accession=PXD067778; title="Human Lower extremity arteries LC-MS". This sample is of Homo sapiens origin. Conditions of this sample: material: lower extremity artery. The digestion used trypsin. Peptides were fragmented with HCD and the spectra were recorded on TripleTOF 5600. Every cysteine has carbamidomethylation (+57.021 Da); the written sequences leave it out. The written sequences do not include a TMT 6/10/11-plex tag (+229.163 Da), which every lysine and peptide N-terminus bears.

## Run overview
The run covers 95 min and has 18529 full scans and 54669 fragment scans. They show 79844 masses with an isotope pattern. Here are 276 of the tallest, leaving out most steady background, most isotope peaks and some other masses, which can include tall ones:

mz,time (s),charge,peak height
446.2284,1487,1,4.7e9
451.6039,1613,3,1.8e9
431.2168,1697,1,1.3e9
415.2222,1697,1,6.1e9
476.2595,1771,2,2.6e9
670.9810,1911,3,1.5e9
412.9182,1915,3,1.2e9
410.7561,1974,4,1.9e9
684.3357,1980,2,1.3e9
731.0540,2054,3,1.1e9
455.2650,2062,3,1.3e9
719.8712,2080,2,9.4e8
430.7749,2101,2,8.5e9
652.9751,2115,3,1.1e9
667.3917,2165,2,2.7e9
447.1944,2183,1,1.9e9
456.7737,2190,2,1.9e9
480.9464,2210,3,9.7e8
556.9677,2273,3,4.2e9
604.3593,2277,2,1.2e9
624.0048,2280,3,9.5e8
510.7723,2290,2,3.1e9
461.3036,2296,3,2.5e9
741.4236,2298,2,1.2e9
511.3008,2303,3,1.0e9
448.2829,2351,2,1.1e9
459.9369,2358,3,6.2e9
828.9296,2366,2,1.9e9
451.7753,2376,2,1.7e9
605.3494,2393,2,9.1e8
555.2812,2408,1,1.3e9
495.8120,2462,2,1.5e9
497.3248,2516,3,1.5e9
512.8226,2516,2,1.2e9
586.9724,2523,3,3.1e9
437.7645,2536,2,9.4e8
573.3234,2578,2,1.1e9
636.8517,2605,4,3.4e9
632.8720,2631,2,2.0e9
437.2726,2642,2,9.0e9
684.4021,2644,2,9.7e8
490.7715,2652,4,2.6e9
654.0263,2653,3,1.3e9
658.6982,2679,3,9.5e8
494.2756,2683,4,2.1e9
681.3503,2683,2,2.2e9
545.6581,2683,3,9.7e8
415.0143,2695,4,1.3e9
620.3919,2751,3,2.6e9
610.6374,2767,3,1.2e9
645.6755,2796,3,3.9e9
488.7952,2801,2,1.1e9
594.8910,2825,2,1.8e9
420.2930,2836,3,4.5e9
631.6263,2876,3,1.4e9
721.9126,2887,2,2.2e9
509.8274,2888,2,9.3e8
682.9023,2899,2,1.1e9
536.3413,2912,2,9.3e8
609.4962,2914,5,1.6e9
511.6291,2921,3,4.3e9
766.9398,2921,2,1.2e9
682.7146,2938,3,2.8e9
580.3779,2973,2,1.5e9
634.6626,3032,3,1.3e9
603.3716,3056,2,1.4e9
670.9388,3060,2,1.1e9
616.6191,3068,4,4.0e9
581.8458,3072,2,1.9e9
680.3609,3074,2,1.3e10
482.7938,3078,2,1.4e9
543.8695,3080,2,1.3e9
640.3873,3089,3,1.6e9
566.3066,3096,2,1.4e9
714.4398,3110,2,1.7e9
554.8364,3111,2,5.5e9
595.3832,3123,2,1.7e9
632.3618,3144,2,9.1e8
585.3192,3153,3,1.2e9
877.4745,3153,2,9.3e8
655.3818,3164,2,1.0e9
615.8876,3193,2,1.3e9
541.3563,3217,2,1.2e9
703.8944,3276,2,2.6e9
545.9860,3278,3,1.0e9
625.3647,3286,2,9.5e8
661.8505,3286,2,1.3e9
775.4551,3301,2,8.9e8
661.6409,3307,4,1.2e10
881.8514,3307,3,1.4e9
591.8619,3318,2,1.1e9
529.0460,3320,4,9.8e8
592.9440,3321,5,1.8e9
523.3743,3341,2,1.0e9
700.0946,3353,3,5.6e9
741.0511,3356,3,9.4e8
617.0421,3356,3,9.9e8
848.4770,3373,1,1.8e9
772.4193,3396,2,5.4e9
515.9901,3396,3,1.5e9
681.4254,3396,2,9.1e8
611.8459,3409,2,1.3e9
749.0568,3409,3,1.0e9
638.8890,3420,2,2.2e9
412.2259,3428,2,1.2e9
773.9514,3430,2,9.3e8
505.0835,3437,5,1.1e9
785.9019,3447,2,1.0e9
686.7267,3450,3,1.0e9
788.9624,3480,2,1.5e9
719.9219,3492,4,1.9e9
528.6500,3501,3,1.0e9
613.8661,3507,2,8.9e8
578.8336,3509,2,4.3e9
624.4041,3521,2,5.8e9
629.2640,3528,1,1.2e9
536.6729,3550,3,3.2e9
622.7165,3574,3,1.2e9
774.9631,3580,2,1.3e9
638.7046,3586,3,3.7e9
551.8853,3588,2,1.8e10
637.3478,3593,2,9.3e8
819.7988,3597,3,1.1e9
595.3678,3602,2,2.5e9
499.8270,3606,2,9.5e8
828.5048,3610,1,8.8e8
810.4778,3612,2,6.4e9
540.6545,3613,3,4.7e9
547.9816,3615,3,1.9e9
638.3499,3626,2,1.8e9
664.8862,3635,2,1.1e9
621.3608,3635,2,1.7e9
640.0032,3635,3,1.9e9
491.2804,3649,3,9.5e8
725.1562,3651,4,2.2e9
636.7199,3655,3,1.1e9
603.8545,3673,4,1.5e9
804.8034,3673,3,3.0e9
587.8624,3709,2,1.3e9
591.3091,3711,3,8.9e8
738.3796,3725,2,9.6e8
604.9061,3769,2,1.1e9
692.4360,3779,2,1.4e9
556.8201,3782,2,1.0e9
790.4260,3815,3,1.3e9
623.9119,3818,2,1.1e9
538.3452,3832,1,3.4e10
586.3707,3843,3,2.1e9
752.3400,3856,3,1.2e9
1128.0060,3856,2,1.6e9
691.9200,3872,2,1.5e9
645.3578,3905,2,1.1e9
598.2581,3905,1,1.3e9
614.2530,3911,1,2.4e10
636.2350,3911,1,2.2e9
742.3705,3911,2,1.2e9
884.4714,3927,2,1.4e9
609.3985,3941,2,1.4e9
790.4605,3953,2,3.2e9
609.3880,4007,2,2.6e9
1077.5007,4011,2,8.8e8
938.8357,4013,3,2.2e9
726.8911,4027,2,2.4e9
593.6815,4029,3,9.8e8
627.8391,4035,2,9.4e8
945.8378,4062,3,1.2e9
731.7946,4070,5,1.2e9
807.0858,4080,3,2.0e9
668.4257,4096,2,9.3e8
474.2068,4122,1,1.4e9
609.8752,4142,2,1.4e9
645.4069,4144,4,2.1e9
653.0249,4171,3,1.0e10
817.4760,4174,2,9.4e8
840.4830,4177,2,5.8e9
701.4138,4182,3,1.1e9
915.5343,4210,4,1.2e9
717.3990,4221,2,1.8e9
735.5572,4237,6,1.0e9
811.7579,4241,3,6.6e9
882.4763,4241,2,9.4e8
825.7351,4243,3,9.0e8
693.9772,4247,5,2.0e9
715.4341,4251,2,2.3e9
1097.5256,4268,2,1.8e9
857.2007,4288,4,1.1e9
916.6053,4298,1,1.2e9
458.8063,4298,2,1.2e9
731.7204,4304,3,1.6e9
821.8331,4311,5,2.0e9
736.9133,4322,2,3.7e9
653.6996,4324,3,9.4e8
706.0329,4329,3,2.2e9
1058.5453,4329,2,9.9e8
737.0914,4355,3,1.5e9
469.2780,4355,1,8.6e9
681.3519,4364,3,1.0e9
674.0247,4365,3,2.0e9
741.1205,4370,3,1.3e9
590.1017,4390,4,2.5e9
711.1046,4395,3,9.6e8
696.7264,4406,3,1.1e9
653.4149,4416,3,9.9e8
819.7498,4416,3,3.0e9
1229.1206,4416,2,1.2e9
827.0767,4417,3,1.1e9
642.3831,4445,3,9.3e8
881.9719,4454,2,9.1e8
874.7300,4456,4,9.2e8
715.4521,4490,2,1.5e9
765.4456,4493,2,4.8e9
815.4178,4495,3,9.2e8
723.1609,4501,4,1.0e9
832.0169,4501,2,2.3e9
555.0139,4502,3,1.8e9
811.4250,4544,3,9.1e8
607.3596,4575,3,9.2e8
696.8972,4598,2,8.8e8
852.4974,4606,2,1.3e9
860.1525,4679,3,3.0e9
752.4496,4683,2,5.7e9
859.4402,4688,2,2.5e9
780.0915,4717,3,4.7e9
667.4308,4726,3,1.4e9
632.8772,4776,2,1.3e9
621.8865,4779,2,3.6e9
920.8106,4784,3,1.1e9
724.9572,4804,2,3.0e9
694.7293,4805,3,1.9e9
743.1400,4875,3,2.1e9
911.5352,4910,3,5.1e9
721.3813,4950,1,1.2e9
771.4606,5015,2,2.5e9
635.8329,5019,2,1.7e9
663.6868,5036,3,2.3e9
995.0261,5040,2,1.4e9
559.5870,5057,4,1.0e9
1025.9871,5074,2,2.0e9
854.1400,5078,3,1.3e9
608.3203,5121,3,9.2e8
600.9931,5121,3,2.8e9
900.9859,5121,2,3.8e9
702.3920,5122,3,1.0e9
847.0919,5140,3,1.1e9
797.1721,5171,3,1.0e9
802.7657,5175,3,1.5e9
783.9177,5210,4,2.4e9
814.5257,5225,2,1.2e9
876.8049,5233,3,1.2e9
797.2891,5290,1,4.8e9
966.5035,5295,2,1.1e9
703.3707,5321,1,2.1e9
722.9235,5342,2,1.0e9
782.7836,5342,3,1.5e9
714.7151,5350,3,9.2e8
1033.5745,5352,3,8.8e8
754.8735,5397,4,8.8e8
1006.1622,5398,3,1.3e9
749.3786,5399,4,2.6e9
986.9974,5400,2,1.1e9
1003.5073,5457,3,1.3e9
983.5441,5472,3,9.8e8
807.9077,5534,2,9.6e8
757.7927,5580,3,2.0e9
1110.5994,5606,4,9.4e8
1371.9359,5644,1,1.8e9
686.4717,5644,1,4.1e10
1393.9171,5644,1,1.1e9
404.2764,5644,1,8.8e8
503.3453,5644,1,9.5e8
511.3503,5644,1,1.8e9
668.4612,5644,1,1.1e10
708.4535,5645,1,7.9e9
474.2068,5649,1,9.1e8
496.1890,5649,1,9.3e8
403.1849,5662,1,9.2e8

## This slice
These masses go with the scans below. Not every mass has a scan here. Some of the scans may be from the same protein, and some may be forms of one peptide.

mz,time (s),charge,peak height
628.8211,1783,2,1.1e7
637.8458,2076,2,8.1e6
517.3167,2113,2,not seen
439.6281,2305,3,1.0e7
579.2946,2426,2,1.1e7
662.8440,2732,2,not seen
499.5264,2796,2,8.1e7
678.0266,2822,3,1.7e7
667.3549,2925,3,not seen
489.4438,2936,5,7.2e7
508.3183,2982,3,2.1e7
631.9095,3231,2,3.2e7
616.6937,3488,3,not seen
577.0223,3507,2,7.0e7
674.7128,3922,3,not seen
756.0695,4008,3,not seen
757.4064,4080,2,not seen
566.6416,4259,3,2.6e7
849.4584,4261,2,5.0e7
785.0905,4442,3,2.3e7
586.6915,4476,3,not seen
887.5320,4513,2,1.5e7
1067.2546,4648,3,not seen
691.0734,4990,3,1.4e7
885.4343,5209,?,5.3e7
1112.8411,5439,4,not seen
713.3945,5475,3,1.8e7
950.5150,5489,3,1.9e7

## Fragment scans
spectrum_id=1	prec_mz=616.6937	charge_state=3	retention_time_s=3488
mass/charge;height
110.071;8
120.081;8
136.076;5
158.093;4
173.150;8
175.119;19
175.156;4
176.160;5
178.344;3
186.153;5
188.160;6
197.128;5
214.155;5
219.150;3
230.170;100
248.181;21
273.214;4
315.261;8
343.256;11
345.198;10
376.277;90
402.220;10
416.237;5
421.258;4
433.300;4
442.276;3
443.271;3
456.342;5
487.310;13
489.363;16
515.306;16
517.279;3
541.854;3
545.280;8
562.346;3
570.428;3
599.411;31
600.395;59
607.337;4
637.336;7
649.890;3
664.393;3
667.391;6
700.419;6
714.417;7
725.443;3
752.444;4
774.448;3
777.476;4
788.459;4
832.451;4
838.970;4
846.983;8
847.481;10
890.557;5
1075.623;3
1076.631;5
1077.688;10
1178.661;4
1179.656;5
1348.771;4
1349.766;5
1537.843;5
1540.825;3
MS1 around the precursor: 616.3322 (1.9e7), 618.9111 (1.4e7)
Matched peaks: F immonium 120.08, y1-NH3 158.09, y1 175.12, whole tag 230.17, b1 345.20, b2 402.22, y3 421.26, a3 487.31, b3 515.31, b6++ 541.85, y5 637.34, b8++ 649.89, y9++ 667.39, b9++ 714.42, b5 725.44, y11++ 752.44
Likeliest peptide: DGLPLKESEFVR
Match confidence: firm, 99%
Source protein: Titin (TTN, Q8WZ42)

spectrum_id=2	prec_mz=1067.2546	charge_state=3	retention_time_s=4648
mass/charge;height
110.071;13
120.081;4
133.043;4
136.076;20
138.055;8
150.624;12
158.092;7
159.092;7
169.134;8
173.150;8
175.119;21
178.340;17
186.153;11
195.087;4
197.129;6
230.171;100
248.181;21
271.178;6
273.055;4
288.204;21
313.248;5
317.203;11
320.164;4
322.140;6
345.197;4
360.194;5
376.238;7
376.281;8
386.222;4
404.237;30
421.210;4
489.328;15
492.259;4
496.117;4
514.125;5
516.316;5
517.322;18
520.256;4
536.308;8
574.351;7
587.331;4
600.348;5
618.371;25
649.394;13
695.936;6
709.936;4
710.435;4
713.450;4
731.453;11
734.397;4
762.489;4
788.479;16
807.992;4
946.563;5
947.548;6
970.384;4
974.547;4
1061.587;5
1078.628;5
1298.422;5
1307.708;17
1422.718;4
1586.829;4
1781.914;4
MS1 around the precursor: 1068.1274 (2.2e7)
Matched peaks: Y immonium 136.08, y1-NH3 158.09, W immonium 159.09, int. PV-CO 169.13, y1 175.12, int. PV 197.13, whole tag 230.17, y2-NH3 271.18, y2 288.20, b1 317.20, int. GYV 320.16, int. TGY 322.14, int. PVY 360.19, a2 376.24, b2-H2O 386.22, b2 404.24, int. VTGY 421.21, a3 489.33, y4 516.32, b3 517.32, b4-H2O 600.35, b4 618.37, b9++ 709.94, b9++ iso1 710.44, b5-H2O 713.45, b5 731.45, b6 788.48, b11++ 807.99, a7 946.56, b7 974.55, b8 1061.59, y13 1307.71, y14 1422.72, y17 1781.91
Likeliest peptide: SSITLGWSKPVYDGGSAVTGYVVEIR
Match confidence: firm, 99%
Source protein: Titin (TTN, Q8WZ42)

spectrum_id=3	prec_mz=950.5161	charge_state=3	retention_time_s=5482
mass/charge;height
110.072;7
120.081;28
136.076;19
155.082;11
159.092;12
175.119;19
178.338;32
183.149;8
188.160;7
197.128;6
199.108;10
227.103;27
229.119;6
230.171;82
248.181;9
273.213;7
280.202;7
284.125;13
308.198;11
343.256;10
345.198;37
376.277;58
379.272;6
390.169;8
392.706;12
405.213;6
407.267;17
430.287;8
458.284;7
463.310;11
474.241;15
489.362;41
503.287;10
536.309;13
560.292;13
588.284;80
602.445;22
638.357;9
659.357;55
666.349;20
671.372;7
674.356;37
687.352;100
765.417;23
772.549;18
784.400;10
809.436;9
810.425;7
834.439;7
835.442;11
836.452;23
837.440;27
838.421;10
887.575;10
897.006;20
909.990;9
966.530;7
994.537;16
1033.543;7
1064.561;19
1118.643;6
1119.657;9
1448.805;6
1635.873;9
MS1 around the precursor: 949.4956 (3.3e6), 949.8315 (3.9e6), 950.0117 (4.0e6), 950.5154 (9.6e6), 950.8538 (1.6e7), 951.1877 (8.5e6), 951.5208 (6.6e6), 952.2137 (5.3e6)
Matched peaks: F immonium 120.08, Y immonium 136.08, whole tag 230.17, int. GPE 284.13, int. PPI 308.20, b1 345.20, y1 376.28, int. PEY 390.17, int. VPPI 407.27, b2 474.24, y2 489.36, int. PPIVE 536.31, a3 560.29, b3 588.28, y3 602.45, a4 659.36, b4 687.35, y5 772.55, b5 784.40, y6 887.58, b7 994.54
Likeliest peptide: DENVPPIVEFGPEYFDGLIIK
Match confidence: firm, 99%
Source protein: Titin (TTN, Q8WZ42)

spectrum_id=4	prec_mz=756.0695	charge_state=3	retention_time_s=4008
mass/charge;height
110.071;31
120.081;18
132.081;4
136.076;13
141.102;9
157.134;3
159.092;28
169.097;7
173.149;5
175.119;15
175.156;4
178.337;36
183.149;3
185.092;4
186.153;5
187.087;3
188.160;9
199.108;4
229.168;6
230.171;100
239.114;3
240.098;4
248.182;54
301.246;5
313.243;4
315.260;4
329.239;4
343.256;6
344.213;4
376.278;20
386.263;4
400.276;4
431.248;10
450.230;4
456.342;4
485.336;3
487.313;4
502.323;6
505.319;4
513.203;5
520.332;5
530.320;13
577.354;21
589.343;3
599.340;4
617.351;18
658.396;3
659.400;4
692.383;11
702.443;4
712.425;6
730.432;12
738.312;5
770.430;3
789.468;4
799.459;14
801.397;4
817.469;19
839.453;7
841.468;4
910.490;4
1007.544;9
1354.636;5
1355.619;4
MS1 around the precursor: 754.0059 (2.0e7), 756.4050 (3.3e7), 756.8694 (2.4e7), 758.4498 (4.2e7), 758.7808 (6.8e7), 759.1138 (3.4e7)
Matched peaks: F immonium 120.08, W immonium 159.09, whole tag 230.17, b1 344.21, y1 376.28, b2 431.25, a3 502.32, y3 520.33, b3 530.32, y4 577.35, b4-H2O 599.34, b4 617.35, y5 692.38, a5 702.44, b5-H2O 712.43, b5 730.43, a6 789.47, b6-H2O 799.46, b6 817.47, y6 839.45, y7 910.49, y8 1007.54
Likeliest peptide: NSVSLSWQQPAFDGGSK
Match confidence: firm, 99%
Source protein: Titin (TTN, Q8WZ42)

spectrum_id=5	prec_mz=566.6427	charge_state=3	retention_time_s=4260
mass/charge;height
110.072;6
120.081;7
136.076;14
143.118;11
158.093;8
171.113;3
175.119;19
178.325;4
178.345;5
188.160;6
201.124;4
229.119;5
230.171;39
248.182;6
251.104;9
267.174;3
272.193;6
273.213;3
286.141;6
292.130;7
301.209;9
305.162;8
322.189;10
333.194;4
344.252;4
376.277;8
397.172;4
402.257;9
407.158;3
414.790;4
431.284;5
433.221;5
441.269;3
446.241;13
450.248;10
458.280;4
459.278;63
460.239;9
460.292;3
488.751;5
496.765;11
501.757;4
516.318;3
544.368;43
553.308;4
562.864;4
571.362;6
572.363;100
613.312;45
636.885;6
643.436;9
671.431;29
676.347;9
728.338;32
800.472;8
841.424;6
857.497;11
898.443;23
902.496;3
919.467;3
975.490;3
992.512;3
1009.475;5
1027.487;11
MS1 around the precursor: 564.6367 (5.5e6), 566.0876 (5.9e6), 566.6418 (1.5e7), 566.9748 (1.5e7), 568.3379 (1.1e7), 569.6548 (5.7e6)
Matched peaks: F immonium 120.08, Y immonium 136.08, int. GL-CO 143.12, y1-NH3 158.09, int. GL 171.11, y1 175.12, int. VE-CO 201.12, int. VE 229.12, whole tag 230.17, a1 273.21, int. VEG 286.14, int. YQ 292.13, b1 301.21, y2-NH3 305.16, y2 322.19, b2 402.26, int. DYQ 407.16, a3 431.28, y3-NH3 433.22, b3-H2O 441.27, y3 450.25, b3 459.28, a4 544.37, b4 572.36, y4 613.31, a5 643.44, b5 671.43, y5 728.34, b6 800.47, y6 841.42, b7 857.50, y7 898.44, y8-H2O 1009.48, y8 1027.49
Likeliest peptide: ATGLVEGLDYQFR
Match confidence: firm, 99%
Source protein: Titin (TTN, Q8WZ42)

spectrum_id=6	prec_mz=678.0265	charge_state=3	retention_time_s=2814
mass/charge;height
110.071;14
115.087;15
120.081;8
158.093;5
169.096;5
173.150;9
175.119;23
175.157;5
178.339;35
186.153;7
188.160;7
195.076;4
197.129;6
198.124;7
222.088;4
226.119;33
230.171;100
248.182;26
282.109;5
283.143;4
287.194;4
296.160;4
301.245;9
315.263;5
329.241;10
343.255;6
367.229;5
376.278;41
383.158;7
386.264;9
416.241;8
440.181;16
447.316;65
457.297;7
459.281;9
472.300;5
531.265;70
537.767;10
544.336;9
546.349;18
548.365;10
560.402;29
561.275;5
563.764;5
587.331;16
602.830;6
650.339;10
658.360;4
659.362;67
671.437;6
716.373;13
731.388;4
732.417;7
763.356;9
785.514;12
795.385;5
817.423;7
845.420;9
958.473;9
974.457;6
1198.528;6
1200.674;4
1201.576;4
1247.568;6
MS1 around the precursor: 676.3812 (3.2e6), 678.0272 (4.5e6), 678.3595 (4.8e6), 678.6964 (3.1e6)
Matched peaks: whole tag 230.17, a1 301.25, b1 329.24, y1 376.28, b2 386.26, y2 447.32, b3 457.30, b4 544.34, y3 560.40, b5 659.36, y4-NH3 671.44, y5 785.51, b8 958.47, b11 1247.57
Likeliest peptide: VGASDPSDSSDPQIAK
Match confidence: firm, 99%
Source protein: Titin (TTN, Q8WZ42)

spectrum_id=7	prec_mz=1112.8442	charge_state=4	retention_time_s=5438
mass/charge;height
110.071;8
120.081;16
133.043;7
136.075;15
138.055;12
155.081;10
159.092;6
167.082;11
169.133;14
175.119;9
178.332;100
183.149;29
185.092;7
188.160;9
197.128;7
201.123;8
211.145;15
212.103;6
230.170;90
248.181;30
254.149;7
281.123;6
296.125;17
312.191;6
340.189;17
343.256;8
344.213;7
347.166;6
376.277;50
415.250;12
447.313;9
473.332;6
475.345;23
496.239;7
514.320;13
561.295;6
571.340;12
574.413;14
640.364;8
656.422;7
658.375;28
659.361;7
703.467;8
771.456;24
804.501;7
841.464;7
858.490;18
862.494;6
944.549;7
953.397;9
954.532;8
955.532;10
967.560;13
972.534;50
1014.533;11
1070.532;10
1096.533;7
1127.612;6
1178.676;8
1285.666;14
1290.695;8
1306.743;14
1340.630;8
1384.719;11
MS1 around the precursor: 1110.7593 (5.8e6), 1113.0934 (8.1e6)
Matched peaks: C(cam) immonium 133.04, Y immonium 136.08, int. GGP 212.10, whole tag 230.17, int. VGP 254.15, int. PIT 312.19, int. PLE 340.19, b1 344.21, y1 376.28, b2 415.25, y2 475.35, b3 514.32, b4 571.34, y3 574.41, b5-H2O 640.36, b5 658.38, y4 703.47, b6 771.46, y5 804.50, b7-NH3 841.46, b7 858.49, b8-H2O 954.53, b8-H2O iso1 955.53, y6 967.56, b8 972.53, b11 1285.67, y9 1306.74, b12 1384.72
Likeliest peptide: NAVGSISNPSEVVGPITCIDSYGGPVIDLPLEYTEVVK via the M+1 peak
Match confidence: good, 90%
Source protein: Titin (TTN, Q8WZ42)

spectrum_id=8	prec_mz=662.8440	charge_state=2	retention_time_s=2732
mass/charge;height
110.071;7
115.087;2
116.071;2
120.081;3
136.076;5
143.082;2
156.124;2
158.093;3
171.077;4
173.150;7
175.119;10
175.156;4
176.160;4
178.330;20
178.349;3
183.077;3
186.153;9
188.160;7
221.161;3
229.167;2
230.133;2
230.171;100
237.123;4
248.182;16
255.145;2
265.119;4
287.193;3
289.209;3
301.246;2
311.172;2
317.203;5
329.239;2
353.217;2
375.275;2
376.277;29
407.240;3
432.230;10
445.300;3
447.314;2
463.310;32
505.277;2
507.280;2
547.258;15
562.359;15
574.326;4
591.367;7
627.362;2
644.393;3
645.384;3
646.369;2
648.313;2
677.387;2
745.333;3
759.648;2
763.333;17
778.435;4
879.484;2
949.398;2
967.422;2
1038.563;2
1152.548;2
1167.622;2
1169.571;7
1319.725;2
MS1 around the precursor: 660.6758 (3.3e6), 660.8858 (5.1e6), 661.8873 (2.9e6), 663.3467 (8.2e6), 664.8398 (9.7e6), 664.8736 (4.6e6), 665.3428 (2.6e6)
Matched peaks: whole tag 230.17, a1 289.21, b1 317.20, y1 376.28, b2 432.23, b3 547.26, y2 562.36, b4 648.31, y3 677.39, b5-H2O 745.33, b5 763.33, y4 778.44
Likeliest peptide: SDDTDWK
Match confidence: firm, 99%
Source protein: Titin (TTN, Q8WZ42)

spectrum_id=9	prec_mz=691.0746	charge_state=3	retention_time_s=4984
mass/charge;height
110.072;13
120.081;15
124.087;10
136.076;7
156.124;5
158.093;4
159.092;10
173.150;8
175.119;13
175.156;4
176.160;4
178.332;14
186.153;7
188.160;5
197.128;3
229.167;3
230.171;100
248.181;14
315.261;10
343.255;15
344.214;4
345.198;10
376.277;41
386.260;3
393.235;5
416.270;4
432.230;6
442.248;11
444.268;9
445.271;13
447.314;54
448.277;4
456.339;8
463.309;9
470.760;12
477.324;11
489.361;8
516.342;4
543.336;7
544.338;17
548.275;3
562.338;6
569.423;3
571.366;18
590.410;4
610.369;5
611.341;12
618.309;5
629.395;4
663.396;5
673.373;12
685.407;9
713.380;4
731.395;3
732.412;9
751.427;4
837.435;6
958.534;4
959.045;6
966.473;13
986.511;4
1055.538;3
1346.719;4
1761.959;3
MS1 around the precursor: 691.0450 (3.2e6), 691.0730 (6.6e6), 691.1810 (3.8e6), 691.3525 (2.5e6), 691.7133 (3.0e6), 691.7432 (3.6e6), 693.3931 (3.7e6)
Matched peaks: F immonium 120.08, y1-NH3 158.09, y1 175.12, whole tag 230.17, a1 315.26, b1 343.26, b2 456.34, b3 571.37, b7++ 629.40, y5 713.38
Likeliest peptide: LIDLSEKTPFFFR
Match confidence: firm, 99%
Source protein: Titin (TTN, Q8WZ42)
Probably co-isolated: AFYPEEISSMVLTK, 3+, precursor 691.72. Ions: y1 376.28, b2 448.28, y2 477.32, y3 590.41, b3 611.34, b5 837.44, b6 966.47

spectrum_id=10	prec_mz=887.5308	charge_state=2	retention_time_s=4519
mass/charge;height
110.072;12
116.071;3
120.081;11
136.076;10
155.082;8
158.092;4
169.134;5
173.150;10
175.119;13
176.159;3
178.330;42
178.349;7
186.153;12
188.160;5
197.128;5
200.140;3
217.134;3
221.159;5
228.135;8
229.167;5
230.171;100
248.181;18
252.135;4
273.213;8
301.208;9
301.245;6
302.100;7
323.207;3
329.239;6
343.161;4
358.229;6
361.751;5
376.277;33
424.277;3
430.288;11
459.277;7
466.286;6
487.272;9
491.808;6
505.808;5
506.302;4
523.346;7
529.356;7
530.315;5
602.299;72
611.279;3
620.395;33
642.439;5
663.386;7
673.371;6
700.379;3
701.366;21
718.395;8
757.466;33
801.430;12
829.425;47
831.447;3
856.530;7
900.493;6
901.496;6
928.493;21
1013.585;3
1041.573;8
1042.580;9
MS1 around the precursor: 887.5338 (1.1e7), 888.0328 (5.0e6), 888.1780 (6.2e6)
Matched peaks: F immonium 120.08, whole tag 230.17, a1 273.21, b1 301.21, int. GED 302.10, int. DVQ 343.16, b2 358.23, y1 376.28, a3 459.28, b3 487.27, y2 523.35, b4 602.30, y3 620.40, a5 673.37, b5 701.37, a6 801.43, b6 829.43, a7 900.49, a7 iso1 901.50, b7 928.49, a8 1013.59, b8 1041.57, b8 iso1 1042.58
Likeliest peptide: AGEDVQVLIPFK
Match confidence: firm, 99%
Source protein: Titin (TTN, Q8WZ42)
Probably co-isolated: VTVLDVPGPPGPVEISNVSAEK, 3+, precursor 888.17. Ions: b2 430.29, b3 529.36, b4 642.44, y4 663.39, b5 757.47, b6 856.53

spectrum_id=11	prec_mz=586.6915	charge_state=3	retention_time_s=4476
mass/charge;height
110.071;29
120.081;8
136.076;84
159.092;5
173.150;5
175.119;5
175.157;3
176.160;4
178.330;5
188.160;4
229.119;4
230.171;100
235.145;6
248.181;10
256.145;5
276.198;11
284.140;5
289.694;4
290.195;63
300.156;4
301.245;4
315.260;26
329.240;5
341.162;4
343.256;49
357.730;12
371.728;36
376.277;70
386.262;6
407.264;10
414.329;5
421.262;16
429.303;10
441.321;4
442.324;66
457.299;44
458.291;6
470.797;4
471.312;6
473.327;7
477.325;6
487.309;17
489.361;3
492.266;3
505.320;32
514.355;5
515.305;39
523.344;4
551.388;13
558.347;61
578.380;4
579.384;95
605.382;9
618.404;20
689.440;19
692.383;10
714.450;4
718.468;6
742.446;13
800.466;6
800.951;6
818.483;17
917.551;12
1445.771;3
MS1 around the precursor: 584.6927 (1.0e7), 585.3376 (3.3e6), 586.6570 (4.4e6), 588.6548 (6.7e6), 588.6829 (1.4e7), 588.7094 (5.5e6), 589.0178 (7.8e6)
Matched peaks: H immonium 110.07, Y immonium 136.08, int. VE 229.12, whole tag 230.17, b3++ 290.20, int. VEA 300.16, a1 315.26, b1 343.26, b4++ 371.73, y1 376.28, a2 414.33, b5++ 421.26, b2 442.32, b6++ 470.80, y2-H2O 487.31, y2 505.32, a3 551.39, b3 579.38, y3 618.40, y4 689.44, a4 714.45, b4 742.45, y5 818.48, y6 917.55
Likeliest peptide: IVHYVVEALEK
Match confidence: firm, 99%
Source protein: Titin (TTN, Q8WZ42)

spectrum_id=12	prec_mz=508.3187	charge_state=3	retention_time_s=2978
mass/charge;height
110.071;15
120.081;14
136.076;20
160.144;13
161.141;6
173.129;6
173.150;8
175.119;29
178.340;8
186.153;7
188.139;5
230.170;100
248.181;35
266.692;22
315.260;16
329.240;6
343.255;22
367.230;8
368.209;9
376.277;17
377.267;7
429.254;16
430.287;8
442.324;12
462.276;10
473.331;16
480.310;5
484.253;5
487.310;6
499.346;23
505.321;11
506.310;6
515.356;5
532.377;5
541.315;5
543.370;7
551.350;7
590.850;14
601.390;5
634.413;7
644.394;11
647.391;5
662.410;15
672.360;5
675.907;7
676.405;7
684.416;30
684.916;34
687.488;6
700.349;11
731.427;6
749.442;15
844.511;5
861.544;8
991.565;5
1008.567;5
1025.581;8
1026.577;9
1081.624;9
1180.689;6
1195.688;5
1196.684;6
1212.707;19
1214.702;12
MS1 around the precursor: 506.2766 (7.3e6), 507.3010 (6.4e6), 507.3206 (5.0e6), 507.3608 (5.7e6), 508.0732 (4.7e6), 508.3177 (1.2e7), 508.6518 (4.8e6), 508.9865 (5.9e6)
Matched peaks: Y immonium 136.08, y1 175.12, whole tag 230.17, y2++ 266.69, a1 315.26, b1 343.26, b2 442.32, b3 499.35, y2-NH3 515.36, y2 532.38, y7++ 541.32, y8++ 590.85, a4 634.41, b4-H2O 644.39, b4 662.41, b5-H2O 731.43, b5 749.44, b6-H2O 844.51, y5 861.54, b7 991.57, y7 1081.62, y8 1180.69
Likeliest peptide: IVGYSIEKR
Match confidence: firm, 99%
Source protein: Titin (TTN, Q8WZ42)

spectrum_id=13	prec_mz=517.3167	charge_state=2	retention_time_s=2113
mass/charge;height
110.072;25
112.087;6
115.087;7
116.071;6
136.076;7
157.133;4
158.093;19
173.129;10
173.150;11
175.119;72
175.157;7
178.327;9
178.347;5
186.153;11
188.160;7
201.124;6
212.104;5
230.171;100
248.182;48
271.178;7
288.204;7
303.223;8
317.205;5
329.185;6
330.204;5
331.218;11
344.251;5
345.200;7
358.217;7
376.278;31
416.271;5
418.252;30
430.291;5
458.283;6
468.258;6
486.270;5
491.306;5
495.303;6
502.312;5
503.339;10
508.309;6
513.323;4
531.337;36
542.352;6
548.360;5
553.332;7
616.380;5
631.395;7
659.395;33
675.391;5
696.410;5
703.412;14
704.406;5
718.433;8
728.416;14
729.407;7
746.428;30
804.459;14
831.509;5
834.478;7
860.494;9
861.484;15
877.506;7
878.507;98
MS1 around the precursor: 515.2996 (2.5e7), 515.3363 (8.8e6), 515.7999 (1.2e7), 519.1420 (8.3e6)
Matched peaks: R-NH3 immonium 112.09, y1-NH3 158.09, y1 175.12, whole tag 230.17, y2-NH3 271.18, y2 288.20, a1 303.22, int. SIQ 329.19, b1 331.22, b2 418.25, y4-NH3 486.27, a3 503.34, precursor-H2O++ 508.31, b3-H2O 513.32, b3 531.34, y5 616.38, b4 659.40, y6 703.41, a5 718.43, b5-H2O 728.42, b5-NH3 729.41, b5 746.43
Likeliest peptide: TSIQSLR
Match confidence: firm, 99%
Source protein: Titin (TTN, Q8WZ42) (or a close relative)

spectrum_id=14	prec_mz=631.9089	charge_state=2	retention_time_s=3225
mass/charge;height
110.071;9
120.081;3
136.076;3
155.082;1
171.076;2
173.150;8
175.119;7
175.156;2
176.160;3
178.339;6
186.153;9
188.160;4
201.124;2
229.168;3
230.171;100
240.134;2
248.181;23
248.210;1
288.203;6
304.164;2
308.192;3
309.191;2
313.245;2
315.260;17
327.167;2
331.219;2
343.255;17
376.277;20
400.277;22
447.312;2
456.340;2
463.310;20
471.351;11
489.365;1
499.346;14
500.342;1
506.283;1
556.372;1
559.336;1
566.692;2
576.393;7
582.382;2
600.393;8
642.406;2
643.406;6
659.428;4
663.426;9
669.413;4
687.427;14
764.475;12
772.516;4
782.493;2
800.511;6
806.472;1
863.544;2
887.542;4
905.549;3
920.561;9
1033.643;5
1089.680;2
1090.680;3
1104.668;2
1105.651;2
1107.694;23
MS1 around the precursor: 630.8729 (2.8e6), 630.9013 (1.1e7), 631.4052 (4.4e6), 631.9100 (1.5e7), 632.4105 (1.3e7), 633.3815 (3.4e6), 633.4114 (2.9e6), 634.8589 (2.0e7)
Matched peaks: int. VT 201.12, whole tag 230.17, a1 315.26, b1 343.26, y1 376.28, b2 400.28, y2 463.31, a3 471.35, b3 499.35, y3 576.39, b4-H2O 582.38, b4 600.39, a5 659.43, y4 663.43, b5-H2O 669.41, b5 687.43, y5 764.48, a6 772.52, b6-H2O 782.49, b6 800.51, y6 863.54, b7 887.54, y7 920.56
Likeliest peptide: LGVTSISK
Match confidence: firm, 99%
Source protein: Titin (TTN, Q8WZ42)

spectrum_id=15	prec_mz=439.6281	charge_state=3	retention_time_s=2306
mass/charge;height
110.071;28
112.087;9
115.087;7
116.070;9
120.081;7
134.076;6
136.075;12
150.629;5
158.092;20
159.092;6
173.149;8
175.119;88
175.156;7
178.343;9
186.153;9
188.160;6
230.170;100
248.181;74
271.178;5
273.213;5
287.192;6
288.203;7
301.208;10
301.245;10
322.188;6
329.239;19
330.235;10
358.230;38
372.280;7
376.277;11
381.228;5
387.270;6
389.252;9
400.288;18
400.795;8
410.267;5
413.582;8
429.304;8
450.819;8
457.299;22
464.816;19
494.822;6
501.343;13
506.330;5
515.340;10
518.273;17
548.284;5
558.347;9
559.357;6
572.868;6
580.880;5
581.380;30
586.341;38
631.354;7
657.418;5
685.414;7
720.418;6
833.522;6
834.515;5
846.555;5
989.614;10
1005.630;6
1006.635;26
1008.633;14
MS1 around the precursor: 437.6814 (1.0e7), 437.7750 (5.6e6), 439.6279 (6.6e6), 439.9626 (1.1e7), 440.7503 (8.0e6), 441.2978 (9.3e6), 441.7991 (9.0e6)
Matched peaks: R-NH3 immonium 112.09, y1-NH3 158.09, y1 175.12, whole tag 230.17, y2-NH3 271.18, y2 288.20, a1 301.25, b1 329.24, y3 389.25, b4++ 464.82, y6++ 494.82, b5-H2O++ 506.33, b5++ 515.34
Likeliest peptide: VLKETIR
Match confidence: firm, 98%
Source protein: Titin (TTN, Q8WZ42) (or a close relative)

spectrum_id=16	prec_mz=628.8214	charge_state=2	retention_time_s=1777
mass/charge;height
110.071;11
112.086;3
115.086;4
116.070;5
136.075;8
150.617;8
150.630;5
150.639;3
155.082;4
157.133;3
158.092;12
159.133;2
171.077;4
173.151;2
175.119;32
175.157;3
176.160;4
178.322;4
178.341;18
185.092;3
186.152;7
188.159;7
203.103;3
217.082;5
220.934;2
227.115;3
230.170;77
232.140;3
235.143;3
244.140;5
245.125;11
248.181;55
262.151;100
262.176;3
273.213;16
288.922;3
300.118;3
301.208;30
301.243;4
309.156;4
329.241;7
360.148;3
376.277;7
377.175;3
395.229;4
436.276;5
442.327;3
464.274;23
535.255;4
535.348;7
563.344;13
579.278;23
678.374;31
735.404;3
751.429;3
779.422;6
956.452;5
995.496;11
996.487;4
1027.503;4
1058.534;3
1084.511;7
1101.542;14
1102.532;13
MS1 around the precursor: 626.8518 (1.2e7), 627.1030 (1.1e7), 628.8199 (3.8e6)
Matched peaks: R-NH3 immonium 112.09, Y immonium 136.08, y1-NH3 158.09, y1 175.12, int. TT-H2O 185.09, int. TT 203.10, int. DT 217.08, whole tag 230.17, y2-H2O 244.14, y2-NH3 245.13, y2 262.15, a1 273.21, b1 301.21, y3-NH3 360.15, y3 377.18, a2 436.28, b2 464.27, a3 535.35, b3 563.34, y5 579.28, b4 678.37, a5 751.43, b5 779.42, y8 956.45, b7 995.50
Likeliest peptide: AYVDTTDSR
Match confidence: firm, 99%
Source protein: Titin (TTN, Q8WZ42)

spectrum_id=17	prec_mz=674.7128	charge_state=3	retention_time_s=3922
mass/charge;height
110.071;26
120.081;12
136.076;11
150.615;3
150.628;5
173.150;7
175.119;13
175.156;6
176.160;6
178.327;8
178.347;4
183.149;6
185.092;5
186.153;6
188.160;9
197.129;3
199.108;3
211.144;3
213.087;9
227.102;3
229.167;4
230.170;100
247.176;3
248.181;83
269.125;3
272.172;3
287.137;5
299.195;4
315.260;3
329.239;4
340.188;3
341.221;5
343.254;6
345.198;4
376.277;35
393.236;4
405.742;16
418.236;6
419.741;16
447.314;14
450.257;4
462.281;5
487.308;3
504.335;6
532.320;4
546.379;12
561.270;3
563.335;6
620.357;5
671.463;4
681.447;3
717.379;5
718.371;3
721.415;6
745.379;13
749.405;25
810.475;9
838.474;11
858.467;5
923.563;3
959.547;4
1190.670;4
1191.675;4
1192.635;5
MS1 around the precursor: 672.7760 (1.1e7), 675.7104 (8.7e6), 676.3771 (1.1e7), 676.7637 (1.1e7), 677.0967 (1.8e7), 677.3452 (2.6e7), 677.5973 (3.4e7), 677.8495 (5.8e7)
Matched peaks: Y immonium 136.08, whole tag 230.17, y1 376.28, b1 393.24, y2 447.31, b2 450.26, y3 546.38, b3 563.34, b4 620.36, a5 721.42, b5 749.41, b7 959.55
Likeliest peptide: YGIGEPLESDSVVAK
Match confidence: firm, 99%
Source protein: Titin (TTN, Q8WZ42)

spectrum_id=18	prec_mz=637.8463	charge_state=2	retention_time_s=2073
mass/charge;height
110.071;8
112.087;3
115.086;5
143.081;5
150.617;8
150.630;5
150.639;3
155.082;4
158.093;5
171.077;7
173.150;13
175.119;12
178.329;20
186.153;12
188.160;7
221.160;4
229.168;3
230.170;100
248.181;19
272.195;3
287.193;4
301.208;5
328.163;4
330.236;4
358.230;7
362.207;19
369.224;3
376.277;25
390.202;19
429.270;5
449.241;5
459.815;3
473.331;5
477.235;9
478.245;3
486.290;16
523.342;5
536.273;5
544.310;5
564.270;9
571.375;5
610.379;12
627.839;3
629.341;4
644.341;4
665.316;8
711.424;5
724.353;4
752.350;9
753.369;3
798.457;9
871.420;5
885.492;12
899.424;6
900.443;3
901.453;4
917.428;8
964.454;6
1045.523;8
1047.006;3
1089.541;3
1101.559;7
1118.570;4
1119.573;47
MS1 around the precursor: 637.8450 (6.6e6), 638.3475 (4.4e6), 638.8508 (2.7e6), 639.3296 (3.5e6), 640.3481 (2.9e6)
Matched peaks: whole tag 230.17, a1 362.21, y1 376.28, b1 390.20, a2 449.24, b2 477.24, y2 523.34, a3 536.27, b3 564.27, y3 610.38, precursor-NH3++ 629.34, b4 665.32, y4 711.42, a5 724.35, b5 752.35, y5 798.46, a6 871.42, y6 885.49, b6 899.42
Likeliest peptide: CSSTSFK
Match confidence: firm, 99%
Source protein: Titin (TTN, Q8WZ42)

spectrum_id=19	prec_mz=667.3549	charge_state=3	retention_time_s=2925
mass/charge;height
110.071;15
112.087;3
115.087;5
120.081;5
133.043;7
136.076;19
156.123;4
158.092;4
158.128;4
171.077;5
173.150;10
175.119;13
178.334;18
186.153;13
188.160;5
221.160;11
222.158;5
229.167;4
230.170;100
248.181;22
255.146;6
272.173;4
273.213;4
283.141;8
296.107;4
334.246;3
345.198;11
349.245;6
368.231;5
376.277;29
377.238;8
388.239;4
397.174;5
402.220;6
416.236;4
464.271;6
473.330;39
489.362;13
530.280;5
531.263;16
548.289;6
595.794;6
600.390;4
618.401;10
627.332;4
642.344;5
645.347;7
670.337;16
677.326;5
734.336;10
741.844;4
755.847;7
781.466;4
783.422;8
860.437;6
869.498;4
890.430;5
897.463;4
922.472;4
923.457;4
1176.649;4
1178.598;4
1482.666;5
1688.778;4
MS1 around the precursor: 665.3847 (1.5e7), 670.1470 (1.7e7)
Matched peaks: R-NH3 immonium 112.09, C(cam) immonium 133.04, Y immonium 136.08, whole tag 230.17, b1 345.20, y1 376.28, a2 388.24, b2 416.24, y2 489.36, b3 531.26, y3-H2O 600.39, y3 618.40, b4-NH3 670.34, b11++ 755.85, y4 781.47, b5-NH3 783.42, b6-NH3 897.46
Likeliest peptide: DADRLNSGCYELK via the M+1 peak
Match confidence: firm, 99%
Source protein: Titin (TTN, Q8WZ42)

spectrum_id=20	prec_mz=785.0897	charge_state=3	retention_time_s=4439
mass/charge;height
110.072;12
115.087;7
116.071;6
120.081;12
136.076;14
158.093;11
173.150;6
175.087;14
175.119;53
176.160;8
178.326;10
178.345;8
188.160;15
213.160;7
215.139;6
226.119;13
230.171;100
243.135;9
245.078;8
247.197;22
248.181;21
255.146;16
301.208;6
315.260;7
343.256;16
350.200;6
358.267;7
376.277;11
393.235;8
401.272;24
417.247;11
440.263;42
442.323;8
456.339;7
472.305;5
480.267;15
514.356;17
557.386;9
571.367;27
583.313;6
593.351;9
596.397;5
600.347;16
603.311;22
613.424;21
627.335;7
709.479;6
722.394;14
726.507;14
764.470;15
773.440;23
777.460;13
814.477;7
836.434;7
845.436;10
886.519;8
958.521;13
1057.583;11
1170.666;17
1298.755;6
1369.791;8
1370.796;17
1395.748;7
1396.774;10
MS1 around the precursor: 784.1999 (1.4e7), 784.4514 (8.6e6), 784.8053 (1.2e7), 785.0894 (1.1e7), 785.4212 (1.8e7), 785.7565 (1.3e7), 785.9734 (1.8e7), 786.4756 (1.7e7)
Matched peaks: Y immonium 136.08, y1-NH3 158.09, y1 175.12, whole tag 230.17, b1 393.24, b2 480.27, b3 593.35, y5 600.35, b4 722.39, y7 814.48, b5 836.43
Likeliest peptide: YSIENTDSSSLLTIPQVTR
Match confidence: good, 90%
Source protein: Titin (TTN, Q8WZ42)

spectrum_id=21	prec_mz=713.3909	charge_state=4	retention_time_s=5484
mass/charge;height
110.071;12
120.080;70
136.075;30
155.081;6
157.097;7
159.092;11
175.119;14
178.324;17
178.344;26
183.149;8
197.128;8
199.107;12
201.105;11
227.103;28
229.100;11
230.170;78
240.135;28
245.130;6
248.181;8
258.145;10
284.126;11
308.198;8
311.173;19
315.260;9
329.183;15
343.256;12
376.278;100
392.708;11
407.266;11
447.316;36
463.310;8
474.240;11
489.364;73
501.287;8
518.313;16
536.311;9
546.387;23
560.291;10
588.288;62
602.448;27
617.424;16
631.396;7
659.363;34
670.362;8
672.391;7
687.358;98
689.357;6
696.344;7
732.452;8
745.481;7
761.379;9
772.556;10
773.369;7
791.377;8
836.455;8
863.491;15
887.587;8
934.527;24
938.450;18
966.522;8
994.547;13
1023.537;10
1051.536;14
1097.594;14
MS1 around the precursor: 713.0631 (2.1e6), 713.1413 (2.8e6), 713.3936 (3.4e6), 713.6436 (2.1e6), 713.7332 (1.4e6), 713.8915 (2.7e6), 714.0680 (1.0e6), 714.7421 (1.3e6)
Matched peaks: F immonium 120.08, Y immonium 136.08, int. GP 155.08, int. VP 197.13, int. PE-CO 199.11, int. PE 227.10, whole tag 230.17, int. GPE 284.13, int. PPI 308.20, int. NVP 311.17, y1 376.28, int. VPPI 407.27, b2 474.24, y2 489.36, int. PPIVE 536.31, a3 560.29, b3 588.29, y3 602.45, a4 659.36, b4 687.36, y5 772.56, y6 887.59, b7 994.55
Likeliest peptide: DENVPPIVEFGPEYFDGLIIK via the M+1 peak
Match confidence: good, 90%
Source protein: Titin (TTN, Q8WZ42)

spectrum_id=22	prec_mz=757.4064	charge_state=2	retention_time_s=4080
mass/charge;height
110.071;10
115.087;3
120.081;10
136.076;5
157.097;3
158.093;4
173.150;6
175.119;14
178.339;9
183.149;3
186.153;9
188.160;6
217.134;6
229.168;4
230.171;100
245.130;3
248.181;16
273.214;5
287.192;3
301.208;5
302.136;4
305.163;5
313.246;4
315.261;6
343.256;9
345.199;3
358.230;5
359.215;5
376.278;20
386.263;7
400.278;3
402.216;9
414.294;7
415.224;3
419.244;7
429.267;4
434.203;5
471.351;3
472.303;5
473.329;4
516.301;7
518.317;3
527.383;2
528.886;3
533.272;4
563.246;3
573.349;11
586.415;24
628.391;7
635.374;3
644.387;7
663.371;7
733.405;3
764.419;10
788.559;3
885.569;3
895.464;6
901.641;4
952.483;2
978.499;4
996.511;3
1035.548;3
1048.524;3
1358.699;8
Matched peaks: F immonium 120.08, y1-NH3 158.09, y1 175.12, whole tag 230.17, a1 273.21, b1 301.21, y2-NH3 305.16, b2 358.23, y3-NH3 402.22, y3 419.24, b3 429.27, b4 516.30, y4 518.32, a5 635.37, b5 663.37, b6 764.42, b7 895.46, b8-H2O 978.50, b8 996.51
Likeliest peptide: AGASFTMTVPFR
Match confidence: firm, 99%
Source protein: Titin (TTN, Q8WZ42)

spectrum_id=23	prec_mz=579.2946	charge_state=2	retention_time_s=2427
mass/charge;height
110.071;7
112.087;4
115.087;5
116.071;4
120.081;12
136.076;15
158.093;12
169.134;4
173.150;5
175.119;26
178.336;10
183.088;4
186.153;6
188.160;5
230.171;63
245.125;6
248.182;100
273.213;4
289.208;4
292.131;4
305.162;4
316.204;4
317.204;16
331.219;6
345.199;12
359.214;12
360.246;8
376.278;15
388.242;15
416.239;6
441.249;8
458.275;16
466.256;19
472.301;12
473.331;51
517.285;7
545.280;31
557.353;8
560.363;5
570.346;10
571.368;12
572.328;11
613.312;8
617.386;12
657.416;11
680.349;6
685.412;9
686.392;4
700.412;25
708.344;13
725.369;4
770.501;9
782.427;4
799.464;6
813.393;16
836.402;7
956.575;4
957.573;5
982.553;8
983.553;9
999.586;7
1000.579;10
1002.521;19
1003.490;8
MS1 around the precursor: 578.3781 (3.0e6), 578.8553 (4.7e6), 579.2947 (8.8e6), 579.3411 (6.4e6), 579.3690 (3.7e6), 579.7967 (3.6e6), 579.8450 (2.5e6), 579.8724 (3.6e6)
Matched peaks: R-NH3 immonium 112.09, F immonium 120.08, Y immonium 136.08, y1-NH3 158.09, y1 175.12, whole tag 230.17, y2-NH3 305.16, a1 317.20, b1 345.20, a2 388.24, b2 416.24, a3 517.29, b3 545.28, y4 613.31, a4 680.35, b4 708.34, y6 813.39, b5 836.40
Likeliest peptide: DAEYQFR
Match confidence: firm, 99%
Source protein: Titin (TTN, Q8WZ42)

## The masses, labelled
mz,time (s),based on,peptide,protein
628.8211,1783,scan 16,AYVDTTDSR,TTN
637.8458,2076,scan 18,CSSTSFK,TTN
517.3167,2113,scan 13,TSIQSLR,TTN (or a close relative)
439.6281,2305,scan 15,VLKETIR,TTN (or a close relative)
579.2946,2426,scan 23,DAEYQFR,TTN
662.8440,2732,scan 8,SDDTDWK,TTN
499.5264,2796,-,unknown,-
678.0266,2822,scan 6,VGASDPSDSSDPQIAK,TTN
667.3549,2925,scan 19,DADRLNSGCYELK via the M+1 peak,TTN
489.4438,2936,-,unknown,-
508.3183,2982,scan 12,IVGYSIEKR,TTN
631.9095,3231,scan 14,LGVTSISK,TTN
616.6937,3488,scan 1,DGLPLKESEFVR,TTN
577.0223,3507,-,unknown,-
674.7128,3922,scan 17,YGIGEPLESDSVVAK,TTN
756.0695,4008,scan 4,NSVSLSWQQPAFDGGSK,TTN
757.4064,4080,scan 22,AGASFTMTVPFR,TTN
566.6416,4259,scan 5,ATGLVEGLDYQFR,TTN
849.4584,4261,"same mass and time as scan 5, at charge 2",ATGLVEGLDYQFR,TTN
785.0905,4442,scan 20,YSIENTDSSSLLTIPQVTR,TTN
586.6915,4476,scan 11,IVHYVVEALEK,TTN
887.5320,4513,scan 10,AGEDVQVLIPFK,TTN
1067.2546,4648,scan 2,SSITLGWSKPVYDGGSAVTGYVVEIR,TTN
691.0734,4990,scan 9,LIDLSEKTPFFFR,TTN
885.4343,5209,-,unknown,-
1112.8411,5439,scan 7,NAVGSISNPSEVVGPITCIDSYGGPVIDLPLEYTEVVK via the M+1 peak,TTN
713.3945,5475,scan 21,DENVPPIVEFGPEYFDGLIIK via the M+1 peak,TTN
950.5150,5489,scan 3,DENVPPIVEFGPEYFDGLIIK,TTN

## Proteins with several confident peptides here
- Scans 1, 2, 3, 4, 5, 6, 7, 8, 9, 10, 11, 12, 13, 14, 15, 16, 17, 18, 19, 20, 21, 22 and 23: 22 peptides of Titin (TTN, Q8WZ42). These scans cover residues 27052-27065, 27090-27105, 27127-27138, 27158-27166, 27308-27315, 27333-27343, 27709-27725, 27773-27810, 27861-27873, 27973-27987, 28042-28048, 28108-28133, 28212-28223, 28245-28263, 28346-28365, 28527-28538, 28651-28657, 28745-28757, 28813-28821 and 28878-28898 of its 34350 residues. 2 of the peptides could also come from a close relative.